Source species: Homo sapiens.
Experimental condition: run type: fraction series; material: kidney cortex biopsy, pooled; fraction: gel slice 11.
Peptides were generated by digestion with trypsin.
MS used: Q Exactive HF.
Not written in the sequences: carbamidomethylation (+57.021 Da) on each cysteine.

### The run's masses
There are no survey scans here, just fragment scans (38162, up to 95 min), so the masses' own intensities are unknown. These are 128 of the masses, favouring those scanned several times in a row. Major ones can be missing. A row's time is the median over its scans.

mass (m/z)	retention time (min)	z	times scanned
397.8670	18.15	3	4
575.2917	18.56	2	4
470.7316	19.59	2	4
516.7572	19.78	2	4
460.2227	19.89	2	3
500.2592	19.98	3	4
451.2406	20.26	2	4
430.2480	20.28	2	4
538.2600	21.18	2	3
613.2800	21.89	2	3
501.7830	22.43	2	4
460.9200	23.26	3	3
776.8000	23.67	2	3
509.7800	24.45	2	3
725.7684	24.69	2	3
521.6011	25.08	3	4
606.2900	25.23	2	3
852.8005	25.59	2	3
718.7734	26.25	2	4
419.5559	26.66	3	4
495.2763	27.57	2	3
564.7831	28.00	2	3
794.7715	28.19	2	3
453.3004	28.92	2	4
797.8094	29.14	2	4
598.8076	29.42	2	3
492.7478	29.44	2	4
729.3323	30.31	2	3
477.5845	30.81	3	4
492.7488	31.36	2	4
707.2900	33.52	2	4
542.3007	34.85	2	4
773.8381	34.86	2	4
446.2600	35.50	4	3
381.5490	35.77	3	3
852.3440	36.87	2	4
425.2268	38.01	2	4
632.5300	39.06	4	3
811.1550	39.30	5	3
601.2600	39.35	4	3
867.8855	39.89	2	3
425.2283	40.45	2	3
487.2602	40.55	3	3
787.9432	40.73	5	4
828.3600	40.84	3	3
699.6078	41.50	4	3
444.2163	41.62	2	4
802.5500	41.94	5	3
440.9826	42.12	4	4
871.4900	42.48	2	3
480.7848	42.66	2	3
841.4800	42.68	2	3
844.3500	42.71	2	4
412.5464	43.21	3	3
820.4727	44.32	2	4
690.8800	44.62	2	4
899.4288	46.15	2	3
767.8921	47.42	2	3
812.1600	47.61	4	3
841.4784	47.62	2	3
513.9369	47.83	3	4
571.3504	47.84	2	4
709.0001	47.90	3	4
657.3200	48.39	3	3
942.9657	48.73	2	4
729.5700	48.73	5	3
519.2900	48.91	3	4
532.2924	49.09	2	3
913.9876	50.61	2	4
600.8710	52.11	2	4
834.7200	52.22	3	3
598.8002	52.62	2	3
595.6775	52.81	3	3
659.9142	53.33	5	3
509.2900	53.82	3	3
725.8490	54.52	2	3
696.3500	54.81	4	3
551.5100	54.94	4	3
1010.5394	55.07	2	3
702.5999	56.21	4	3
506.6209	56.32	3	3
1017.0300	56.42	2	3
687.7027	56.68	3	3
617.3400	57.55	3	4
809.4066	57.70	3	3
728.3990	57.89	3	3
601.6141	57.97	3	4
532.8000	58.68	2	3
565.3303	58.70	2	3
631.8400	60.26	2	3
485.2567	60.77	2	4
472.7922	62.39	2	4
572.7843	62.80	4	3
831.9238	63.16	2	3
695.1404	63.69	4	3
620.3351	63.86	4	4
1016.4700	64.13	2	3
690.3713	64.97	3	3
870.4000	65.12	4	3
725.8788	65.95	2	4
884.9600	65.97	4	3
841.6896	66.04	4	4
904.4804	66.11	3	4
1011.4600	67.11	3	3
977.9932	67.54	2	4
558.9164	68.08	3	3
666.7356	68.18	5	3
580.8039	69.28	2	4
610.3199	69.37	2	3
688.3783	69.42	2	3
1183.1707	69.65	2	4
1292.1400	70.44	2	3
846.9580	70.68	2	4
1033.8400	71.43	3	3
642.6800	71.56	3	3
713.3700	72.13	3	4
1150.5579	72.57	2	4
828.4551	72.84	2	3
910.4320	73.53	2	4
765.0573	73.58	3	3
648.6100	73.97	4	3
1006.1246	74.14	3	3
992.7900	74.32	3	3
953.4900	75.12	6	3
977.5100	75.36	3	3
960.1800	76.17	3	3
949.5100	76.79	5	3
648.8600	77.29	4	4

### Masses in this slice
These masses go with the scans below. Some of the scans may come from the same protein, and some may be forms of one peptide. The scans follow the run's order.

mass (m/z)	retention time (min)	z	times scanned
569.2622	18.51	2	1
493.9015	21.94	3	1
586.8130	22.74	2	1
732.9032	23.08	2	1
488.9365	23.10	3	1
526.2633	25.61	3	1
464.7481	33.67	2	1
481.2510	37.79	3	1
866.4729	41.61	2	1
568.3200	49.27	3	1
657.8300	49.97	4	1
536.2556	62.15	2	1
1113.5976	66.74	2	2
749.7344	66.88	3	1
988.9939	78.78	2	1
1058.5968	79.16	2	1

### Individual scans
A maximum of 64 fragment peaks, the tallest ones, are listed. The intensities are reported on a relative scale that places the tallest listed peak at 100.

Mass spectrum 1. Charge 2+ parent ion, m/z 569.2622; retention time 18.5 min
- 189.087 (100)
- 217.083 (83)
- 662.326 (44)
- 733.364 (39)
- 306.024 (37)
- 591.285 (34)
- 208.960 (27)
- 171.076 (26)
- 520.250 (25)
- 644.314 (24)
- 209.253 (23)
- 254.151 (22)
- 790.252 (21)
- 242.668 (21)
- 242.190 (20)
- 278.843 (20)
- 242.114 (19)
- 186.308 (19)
Candidates, best first:
#1 TDTTGAGLDMR (tentative, 50%)
Ion assignments:
| m/z | ion |
|---|---|
| 189.087 | a2 |
| 217.083 | b2 |
| 591.285 | y5 |
| 644.314 | y6-H2O |
| 662.326 | y6 |

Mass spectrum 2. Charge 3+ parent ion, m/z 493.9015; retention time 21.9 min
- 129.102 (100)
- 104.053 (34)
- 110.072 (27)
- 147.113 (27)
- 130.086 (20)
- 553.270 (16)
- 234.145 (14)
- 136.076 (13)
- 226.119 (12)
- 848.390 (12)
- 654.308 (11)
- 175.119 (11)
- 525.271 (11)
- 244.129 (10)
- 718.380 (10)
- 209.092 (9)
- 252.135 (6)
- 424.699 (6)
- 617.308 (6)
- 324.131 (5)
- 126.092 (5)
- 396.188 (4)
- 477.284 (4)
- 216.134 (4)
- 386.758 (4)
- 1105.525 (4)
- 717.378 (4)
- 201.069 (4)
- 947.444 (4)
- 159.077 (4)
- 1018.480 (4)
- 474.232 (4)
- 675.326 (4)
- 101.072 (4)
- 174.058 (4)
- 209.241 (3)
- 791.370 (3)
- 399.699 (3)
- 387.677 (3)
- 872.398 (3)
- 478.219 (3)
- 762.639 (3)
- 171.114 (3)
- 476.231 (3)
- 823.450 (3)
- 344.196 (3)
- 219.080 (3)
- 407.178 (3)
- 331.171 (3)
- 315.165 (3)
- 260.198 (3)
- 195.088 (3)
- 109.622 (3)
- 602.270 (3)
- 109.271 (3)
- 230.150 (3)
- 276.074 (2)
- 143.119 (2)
Candidates, best first:
#1 MDKSAVGHEYQSK (confident, 99%)
Ion assignments:
| m/z | ion |
|---|---|
| 101.072 | immonium Q |
| 104.053 | immonium M |
| 110.072 | immonium H |
| 129.102 | y1-H2O |
| 130.086 | y1-NH3 |
| 136.076 | immonium Y |
| 143.119 | internal AV-CO |
| 147.113 | y1 |
| 159.077 | internal SA |
| 171.114 | internal AV |
| 195.088 | internal GH |
| 216.134 | y2-H2O |
| 219.080 | a2 |
| 234.145 | y2 |
| 244.129 | internal DK |
| 315.165 | internal SAVG |
| 324.131 | internal GHE |
| 344.196 | y3-H2O |
| 387.677 | y6-NH3++ |
| 396.188 | y6++ |
| 424.699 | y7++ |
| 474.232 | y8++ |
| 478.219 | b9++ |
| 525.271 | y4 |
| 553.270 | y10++ |
| 617.308 | y11++ |
| 654.308 | y5 |
| 791.370 | y6 |
| 848.390 | y7 |
| 1105.525 | y10 |

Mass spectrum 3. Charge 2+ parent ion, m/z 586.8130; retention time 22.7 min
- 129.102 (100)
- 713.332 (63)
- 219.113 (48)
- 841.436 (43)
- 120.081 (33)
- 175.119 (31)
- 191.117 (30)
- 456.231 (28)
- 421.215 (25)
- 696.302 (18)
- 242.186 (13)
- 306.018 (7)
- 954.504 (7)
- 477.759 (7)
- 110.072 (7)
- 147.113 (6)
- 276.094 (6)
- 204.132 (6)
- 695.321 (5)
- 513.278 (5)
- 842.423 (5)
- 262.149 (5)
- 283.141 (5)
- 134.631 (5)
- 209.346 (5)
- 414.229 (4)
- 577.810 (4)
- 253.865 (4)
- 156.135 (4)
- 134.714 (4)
Candidates, best first:
#1 FALKQEGHSR (confident, 99%)
Ion assignments:
| m/z | ion |
|---|---|
| 110.072 | immonium H |
| 120.081 | immonium F |
| 175.119 | y1 |
| 191.117 | a2 |
| 219.113 | b2 |
| 242.186 | internal LK |
| 262.149 | y2 |
| 421.215 | y7++ |
| 456.231 | y4 |
| 477.759 | y8++ |
| 513.278 | y9++ |
| 577.810 | parent-H2O++ |
| 695.321 | y6-H2O |
| 696.302 | y6-NH3 |
| 713.332 | y6 |
| 954.504 | y8 |

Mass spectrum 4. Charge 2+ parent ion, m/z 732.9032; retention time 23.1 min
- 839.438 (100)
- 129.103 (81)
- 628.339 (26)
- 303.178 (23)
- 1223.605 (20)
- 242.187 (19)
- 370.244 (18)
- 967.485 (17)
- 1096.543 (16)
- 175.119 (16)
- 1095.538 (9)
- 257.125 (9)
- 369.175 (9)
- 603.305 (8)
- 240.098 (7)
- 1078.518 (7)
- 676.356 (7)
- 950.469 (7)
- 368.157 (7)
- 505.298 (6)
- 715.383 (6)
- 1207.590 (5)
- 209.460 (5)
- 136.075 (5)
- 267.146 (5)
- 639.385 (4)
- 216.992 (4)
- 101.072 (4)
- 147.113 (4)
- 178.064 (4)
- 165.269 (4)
Candidates, best first:
#1 IKQQQPNPVEQR (confident, 99%)
Ion assignments:
| m/z | ion |
|---|---|
| 101.072 | immonium Q |
| 175.119 | y1 |
| 242.187 | b2 |
| 257.125 | internal QQ |
| 303.178 | y2 |
| 370.244 | b3 |
| 603.305 | y10-H2O++ |
| 628.339 | y5 |
| 676.356 | y11++ |
| 839.438 | y7 |
| 950.469 | y8-NH3 |
| 967.485 | y8 |
| 1078.518 | y9-NH3 |
| 1095.538 | y9 |
| 1223.605 | y10 |

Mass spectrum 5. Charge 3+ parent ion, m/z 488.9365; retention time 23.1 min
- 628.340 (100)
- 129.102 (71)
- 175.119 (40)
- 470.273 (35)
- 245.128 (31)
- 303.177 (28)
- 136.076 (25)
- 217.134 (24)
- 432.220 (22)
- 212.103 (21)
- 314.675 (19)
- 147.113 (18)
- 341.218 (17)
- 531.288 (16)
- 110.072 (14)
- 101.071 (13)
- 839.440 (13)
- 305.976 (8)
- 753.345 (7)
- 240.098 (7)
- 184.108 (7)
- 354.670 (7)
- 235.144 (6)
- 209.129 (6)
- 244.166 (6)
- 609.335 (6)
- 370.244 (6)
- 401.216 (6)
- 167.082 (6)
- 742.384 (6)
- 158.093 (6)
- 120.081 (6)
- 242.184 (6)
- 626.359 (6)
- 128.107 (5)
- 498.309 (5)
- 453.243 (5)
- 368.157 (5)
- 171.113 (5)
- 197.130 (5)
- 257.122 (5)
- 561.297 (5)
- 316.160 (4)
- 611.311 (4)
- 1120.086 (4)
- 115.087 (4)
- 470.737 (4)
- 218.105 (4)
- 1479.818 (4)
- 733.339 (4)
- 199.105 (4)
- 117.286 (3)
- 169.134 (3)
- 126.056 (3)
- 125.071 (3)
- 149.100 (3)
The same neutral mass as scan 4, in a different charge state and at about the same time. The peaks in common include that scan's b2, b3, y1, y2, y5 and y7.
Candidates, best first:
#1 IKQQQPNPVEQR (confident, 98%)
Ion assignments:
| m/z | ion |
|---|---|
| 101.071 | immonium Q |
| 158.093 | y1-NH3 |
| 175.119 | y1 |
| 242.184 | b2 |
| 303.177 | y2 |
| 314.675 | y5++ |
| 370.244 | b3 |
| 432.220 | y3 |
| 531.288 | y4 |
| 609.335 | b5-NH3 |
| 611.311 | y5-NH3 |
| 626.359 | b5 |
| 628.340 | y5 |
| 742.384 | y6 |
| 839.440 | y7 |

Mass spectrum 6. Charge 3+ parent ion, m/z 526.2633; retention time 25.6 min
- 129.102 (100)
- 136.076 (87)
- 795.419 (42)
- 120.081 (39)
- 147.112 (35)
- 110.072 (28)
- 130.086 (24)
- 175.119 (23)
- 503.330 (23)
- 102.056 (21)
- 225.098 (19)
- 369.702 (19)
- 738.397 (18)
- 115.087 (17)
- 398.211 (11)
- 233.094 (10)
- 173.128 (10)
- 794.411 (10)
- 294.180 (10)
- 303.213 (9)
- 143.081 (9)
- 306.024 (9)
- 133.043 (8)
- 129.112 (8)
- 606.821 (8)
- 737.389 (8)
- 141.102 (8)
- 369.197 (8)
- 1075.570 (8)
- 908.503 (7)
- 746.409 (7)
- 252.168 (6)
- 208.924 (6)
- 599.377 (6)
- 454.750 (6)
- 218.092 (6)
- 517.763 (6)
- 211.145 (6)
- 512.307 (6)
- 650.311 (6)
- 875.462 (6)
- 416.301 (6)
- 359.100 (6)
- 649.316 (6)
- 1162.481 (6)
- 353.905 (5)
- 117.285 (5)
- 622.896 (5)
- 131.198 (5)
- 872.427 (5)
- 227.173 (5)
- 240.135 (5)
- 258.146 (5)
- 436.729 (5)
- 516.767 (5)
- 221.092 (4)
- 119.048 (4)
Candidates, best first:
#1 YNSHSLENESIKR (confident, 99%)
Ion assignments:
| m/z | ion |
|---|---|
| 102.056 | immonium E |
| 110.072 | immonium H |
| 129.112 | immonium R |
| 136.076 | immonium Y |
| 175.119 | y1 |
| 252.168 | y4++ |
| 303.213 | y2 |
| 416.301 | y3 |
| 503.330 | y4 |
| 606.821 | y10++ |
| 746.409 | y6 |
| 875.462 | y7 |
| 1075.570 | y9 |

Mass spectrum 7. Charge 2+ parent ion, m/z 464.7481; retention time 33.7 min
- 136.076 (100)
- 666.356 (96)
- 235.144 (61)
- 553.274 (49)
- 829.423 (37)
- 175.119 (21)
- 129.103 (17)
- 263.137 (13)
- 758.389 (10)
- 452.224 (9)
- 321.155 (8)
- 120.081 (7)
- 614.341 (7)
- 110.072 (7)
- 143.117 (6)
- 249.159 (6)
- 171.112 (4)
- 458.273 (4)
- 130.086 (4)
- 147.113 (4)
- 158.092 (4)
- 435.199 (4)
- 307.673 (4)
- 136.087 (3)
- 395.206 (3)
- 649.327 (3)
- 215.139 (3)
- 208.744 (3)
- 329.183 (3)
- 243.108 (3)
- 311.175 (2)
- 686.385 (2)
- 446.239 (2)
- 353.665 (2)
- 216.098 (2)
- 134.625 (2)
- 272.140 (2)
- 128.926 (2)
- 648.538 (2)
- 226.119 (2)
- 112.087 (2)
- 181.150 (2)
Candidates, best first:
#1 VYITNYR (confident, 99%)
Ion assignments:
| m/z | ion |
|---|---|
| 112.087 | immonium R-NH3 |
| 136.076 | immonium Y |
| 158.092 | y1-NH3 |
| 175.119 | y1 |
| 215.139 | internal IT |
| 216.098 | internal TN |
| 235.144 | a2 |
| 263.137 | b2 |
| 321.155 | y2-NH3 |
| 329.183 | internal ITN |
| 435.199 | y3-NH3 |
| 452.224 | y3 |
| 553.274 | y4 |
| 649.327 | y5-NH3 |
| 666.356 | y5 |
| 829.423 | y6 |

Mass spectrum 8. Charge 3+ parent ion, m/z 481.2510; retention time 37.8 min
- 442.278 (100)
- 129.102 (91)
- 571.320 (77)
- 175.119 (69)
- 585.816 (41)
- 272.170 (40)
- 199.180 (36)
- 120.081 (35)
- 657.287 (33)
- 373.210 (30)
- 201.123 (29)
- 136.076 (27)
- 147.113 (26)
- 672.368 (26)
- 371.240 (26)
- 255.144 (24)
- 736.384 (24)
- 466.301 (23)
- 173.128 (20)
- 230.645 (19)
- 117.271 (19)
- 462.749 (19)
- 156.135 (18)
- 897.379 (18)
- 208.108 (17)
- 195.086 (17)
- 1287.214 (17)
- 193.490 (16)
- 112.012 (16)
Candidates, best first:
#1 DGVNRDLTEAVPR (confident, 99%)
Ion assignments:
| m/z | ion |
|---|---|
| 175.119 | y1 |
| 255.144 | y2-NH3 |
| 272.170 | y2 |
| 371.240 | y3 |
| 442.278 | y4 |
| 571.320 | y5 |
| 585.816 | y10++ |
| 672.368 | y6 |

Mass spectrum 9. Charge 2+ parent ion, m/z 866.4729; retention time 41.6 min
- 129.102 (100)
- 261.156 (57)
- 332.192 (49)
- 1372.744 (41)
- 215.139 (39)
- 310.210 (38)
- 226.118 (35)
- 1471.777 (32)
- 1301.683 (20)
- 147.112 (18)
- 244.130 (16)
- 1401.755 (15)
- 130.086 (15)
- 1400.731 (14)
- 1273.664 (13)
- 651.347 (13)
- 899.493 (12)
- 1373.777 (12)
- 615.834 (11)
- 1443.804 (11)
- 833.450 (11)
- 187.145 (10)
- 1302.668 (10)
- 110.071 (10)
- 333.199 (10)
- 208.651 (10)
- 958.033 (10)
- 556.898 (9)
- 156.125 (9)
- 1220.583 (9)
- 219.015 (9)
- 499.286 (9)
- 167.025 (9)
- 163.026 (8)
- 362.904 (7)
Candidates, best first:
#1 LTIYDARPSVNAVANK (fairly confident, 90%)
Ion assignments:
| m/z | ion |
|---|---|
| 129.102 | y1-H2O |
| 130.086 | y1-NH3 |
| 147.112 | y1 |
| 187.145 | a2 |
| 215.139 | b2 |
| 244.130 | y2-NH3 |
| 261.156 | y2 |
| 310.210 | b3-H2O |
| 332.192 | y3 |
| 615.834 | b11++ |
| 651.347 | b12++ |
| 833.450 | b7 |
| 899.493 | y9 |
| 1301.683 | b12 |
| 1471.777 | b14 |

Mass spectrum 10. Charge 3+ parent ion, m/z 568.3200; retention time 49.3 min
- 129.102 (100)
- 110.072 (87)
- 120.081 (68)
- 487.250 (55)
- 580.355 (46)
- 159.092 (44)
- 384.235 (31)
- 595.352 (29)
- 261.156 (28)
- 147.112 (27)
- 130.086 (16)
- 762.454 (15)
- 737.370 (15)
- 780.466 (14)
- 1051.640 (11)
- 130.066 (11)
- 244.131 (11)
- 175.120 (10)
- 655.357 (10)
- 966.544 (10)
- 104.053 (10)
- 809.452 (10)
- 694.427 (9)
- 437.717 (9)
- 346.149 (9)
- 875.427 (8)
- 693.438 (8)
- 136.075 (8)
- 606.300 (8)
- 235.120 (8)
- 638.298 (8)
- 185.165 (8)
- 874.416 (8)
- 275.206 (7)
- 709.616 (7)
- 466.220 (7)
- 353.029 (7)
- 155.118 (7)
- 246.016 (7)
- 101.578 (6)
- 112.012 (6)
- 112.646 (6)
Candidates, best first:
#1 NRIPVLSWIHPENK (confident, 99%)
Ion assignments:
| m/z | ion |
|---|---|
| 110.072 | immonium H |
| 129.102 | y1-H2O |
| 130.086 | y1-NH3 |
| 147.112 | y1 |
| 159.092 | immonium W |
| 235.120 | internal HP |
| 244.131 | y4++ |
| 261.156 | y2 |
| 384.235 | b3 |
| 487.250 | y4 |
| 580.355 | b5 |
| 606.300 | y5-H2O |
| 693.438 | b6 |
| 762.454 | b7-H2O |
| 780.466 | b7 |
| 966.544 | b8 |

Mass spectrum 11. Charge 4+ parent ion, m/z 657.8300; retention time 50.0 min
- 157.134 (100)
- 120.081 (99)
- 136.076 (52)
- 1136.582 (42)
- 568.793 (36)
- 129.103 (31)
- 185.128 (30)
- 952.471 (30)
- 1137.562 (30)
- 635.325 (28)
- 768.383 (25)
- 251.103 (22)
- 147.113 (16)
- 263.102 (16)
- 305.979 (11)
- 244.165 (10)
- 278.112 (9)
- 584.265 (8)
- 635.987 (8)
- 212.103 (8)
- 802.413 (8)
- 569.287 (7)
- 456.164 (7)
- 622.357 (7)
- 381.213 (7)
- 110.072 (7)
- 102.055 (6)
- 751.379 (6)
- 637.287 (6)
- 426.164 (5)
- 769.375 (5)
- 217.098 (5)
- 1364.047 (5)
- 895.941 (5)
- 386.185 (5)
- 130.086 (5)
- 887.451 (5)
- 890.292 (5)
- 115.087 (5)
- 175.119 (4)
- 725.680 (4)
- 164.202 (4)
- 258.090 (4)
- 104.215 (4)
Candidates, best first: unknown

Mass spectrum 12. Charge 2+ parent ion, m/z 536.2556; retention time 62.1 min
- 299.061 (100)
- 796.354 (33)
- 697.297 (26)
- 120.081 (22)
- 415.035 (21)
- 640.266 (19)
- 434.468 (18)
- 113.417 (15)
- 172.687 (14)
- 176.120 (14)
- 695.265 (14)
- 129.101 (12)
Candidates, best first:
#1 KMM[Oxidation]EIM[Oxidation]TR (doubtful, 25%)
#2 KM[Oxidation]M[Oxidation]EIMTR (doubtful, 20%)
#3 KM[Oxidation]MEIM[Oxidation]TR (doubtful, 15%)
The site of the modification is ambiguous.
Ion assignments (top candidate):
| m/z | ion |
|---|---|
| 796.354 | b6 |

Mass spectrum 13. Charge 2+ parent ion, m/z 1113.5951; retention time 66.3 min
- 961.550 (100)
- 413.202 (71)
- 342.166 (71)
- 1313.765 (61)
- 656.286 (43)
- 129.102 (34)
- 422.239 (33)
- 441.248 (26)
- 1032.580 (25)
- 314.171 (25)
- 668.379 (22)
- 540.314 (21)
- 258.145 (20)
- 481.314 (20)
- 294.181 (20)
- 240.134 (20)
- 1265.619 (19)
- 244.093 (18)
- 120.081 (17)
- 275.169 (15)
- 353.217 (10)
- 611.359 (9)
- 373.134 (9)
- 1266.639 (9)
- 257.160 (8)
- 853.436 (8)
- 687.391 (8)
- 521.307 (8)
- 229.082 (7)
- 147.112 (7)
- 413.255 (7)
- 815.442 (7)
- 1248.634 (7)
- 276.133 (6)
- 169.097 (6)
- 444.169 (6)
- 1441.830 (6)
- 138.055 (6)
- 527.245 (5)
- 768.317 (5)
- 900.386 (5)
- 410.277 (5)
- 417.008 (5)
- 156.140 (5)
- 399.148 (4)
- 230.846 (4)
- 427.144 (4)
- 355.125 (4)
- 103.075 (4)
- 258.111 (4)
Candidates, best first:
#1 [Acetyl]-ADLANEEKPAIAPPVFVFQK (confident, 99%)
Ion assignments:
| m/z | ion |
|---|---|
| 120.081 | immonium F |
| 129.102 | y1-H2O |
| 147.112 | y1 |
| 169.097 | internal PA |
| 229.082 | b2 |
| 244.093 | internal NE |
| 257.160 | y2-H2O |
| 258.145 | y2-NH3 |
| 275.169 | y2 |
| 276.133 | internal FQ |
| 294.181 | internal PPV |
| 314.171 | a3 |
| 342.166 | b3 |
| 353.217 | internal PAIA |
| 355.125 | internal NEE-H2O |
| 373.134 | internal NEE |
| 410.277 | internal KPAI |
| 413.202 | b4 |
| 422.239 | y3 |
| 441.248 | internal PPVF |
| 444.169 | internal ANEE |
| 521.307 | y4 |
| 527.245 | b5 |
| 540.314 | internal PPVFV |
| 656.286 | b6 |
| 668.379 | y5 |
| 768.317 | b7-NH3 |
| 853.436 | b16++ |
| 961.550 | y8 |
| 1032.580 | y9 |
| 1265.619 | b12 |
| 1313.765 | y12 |
| 1441.830 | y13 |

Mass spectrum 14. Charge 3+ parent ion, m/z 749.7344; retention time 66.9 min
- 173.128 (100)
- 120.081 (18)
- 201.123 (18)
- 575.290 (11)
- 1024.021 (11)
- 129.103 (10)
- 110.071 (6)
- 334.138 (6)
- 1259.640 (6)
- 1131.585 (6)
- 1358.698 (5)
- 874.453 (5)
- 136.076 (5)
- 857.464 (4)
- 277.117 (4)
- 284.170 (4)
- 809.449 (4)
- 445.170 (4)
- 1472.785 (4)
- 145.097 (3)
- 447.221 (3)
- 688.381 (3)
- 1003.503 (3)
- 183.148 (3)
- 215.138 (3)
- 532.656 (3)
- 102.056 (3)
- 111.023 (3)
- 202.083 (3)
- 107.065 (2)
Candidates, best first:
#1 SIEGFEILVQKEWISFGHK (confident, 99%)
Ion assignments:
| m/z | ion |
|---|---|
| 102.056 | immonium E |
| 110.071 | immonium H |
| 120.081 | immonium F |
| 129.103 | y1-H2O |
| 173.128 | a2 |
| 201.123 | b2 |
| 277.117 | internal FE |
| 284.170 | y2 |
| 334.138 | internal EGF |
| 447.221 | internal IEGF |
| 575.290 | y5 |
| 688.381 | y6 |
| 857.464 | y14++ |
| 874.453 | y7 |
| 1003.503 | y8 |
| 1024.021 | y17++ |
| 1131.585 | y9 |
| 1259.640 | y10 |
| 1358.698 | y11 |

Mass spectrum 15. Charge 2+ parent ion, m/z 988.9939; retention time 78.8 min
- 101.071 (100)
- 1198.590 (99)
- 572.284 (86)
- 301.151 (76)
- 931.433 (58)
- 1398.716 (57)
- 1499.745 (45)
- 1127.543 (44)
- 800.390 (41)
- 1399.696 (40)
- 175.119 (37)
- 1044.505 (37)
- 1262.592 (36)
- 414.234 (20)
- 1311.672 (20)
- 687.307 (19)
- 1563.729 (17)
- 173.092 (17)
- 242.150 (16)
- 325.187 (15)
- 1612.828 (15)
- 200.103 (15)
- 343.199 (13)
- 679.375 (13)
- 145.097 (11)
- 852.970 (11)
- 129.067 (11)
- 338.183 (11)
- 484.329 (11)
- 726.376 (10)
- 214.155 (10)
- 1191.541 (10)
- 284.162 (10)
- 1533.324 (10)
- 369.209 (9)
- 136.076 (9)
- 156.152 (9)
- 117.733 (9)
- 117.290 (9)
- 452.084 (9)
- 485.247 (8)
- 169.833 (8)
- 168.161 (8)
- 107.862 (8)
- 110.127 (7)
Candidates, best first:
#1 TAQLTSLAM[Oxidation]LMLDSFYR (confident, 99%)
Ion assignments:
| m/z | ion |
|---|---|
| 101.071 | immonium Q |
| 136.076 | immonium Y |
| 145.097 | a2 |
| 173.092 | b2 |
| 175.119 | y1 |
| 200.103 | internal AQ |
| 214.155 | internal QL-CO |
| 242.150 | internal QL |
| 301.151 | b3 |
| 325.187 | internal QLT-H2O |
| 338.183 | y2 |
| 343.199 | internal QLT |
| 414.234 | b4 |
| 485.247 | y3 |
| 572.284 | y4 |
| 687.307 | y5 |
| 800.390 | y6 |
| 931.433 | y7 |
| 1044.505 | y8 |
| 1191.541 | y9 |
| 1198.590 | y10-CH4SO |
| 1262.592 | y10 |
| 1311.672 | y11-CH4SO |
| 1398.716 | y12-CH4SO |
| 1563.729 | y13 |

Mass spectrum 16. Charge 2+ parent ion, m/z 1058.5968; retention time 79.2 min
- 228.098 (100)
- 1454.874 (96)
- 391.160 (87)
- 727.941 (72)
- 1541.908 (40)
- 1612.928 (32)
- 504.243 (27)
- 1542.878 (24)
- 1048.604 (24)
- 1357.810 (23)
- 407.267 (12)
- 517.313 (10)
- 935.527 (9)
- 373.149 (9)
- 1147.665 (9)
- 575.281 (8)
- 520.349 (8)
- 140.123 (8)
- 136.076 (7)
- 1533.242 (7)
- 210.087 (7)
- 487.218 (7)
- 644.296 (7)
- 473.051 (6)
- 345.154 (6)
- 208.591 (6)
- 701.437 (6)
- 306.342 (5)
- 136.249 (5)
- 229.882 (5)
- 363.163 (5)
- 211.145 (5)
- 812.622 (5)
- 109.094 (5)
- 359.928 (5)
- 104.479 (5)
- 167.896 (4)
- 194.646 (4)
Candidates, best first:
#1 [Acetyl]-ANYLASPPLVIAYAIAGTIR (leaning, 75%)
Ion assignments:
| m/z | ion |
|---|---|
| 136.076 | immonium Y |
| 210.087 | b2-H2O |
| 211.145 | internal PL |
| 228.098 | b2 |
| 363.163 | a3 |
| 373.149 | b3-H2O |
| 391.160 | b3 |
| 407.267 | internal PPLV |
| 487.218 | b4-NH3 |
| 504.243 | b4 |
| 517.313 | y5 |
| 520.349 | internal PPLVI |
| 575.281 | b5 |
| 644.296 | b6-H2O |
| 701.437 | y7 |
| 727.941 | y14++ |
| 935.527 | y9 |
| 1048.604 | y10 |
| 1147.665 | y11 |
| 1357.810 | y13 |
| 1454.874 | y14 |
| 1541.908 | y15 |
| 1612.928 | y16 |

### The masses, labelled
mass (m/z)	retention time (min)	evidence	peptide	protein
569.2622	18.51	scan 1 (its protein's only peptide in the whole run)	TDTTGAGLDMR (only a guess)	MROH2A, if the peptide is right (rests on one peptide)
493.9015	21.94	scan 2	MDKSAVGHEYQSK	CTTN
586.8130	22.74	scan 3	FALKQEGHSR	MTM1
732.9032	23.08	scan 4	IKQQQPNPVEQR	MTM1
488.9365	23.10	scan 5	IKQQQPNPVEQR	MTM1
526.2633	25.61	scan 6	YNSHSLENESIKR	MTM1
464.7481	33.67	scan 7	VYITNYR	MTM1
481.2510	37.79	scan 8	DGVNRDLTEAVPR	MTM1
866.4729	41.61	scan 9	LTIYDARPSVNAVANK	MTM1
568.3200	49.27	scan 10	NRIPVLSWIHPENK	MTM1
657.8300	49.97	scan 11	unassigned	-
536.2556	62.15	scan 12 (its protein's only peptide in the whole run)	KMM[Oxidation]EIM[Oxidation]TR (only a guess)	RPS3A, if the peptide is right (rests on one peptide)
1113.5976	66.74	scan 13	[Acetyl]-ADLANEEKPAIAPPVFVFQK	RANBP3
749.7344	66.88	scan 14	SIEGFEILVQKEWISFGHK	MTM1
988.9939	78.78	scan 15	TAQLTSLAM[Oxidation]LMLDSFYR	MTM1
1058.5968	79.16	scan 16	[Acetyl]-ANYLASPPLVIAYAIAGTIR (uncertain)	ACO1, if the peptide is right

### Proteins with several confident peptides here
- Scans 3, 4, 5, 6, 7, 8, 9, 10, 14 and 15: 9 peptides of Myotubularin (MTM1, Q13496). These scans cover residues 9-21, 25-37, 63-69, 121-130, 223-236, 274-289, 382-417 and 545-556 of its 603 residues.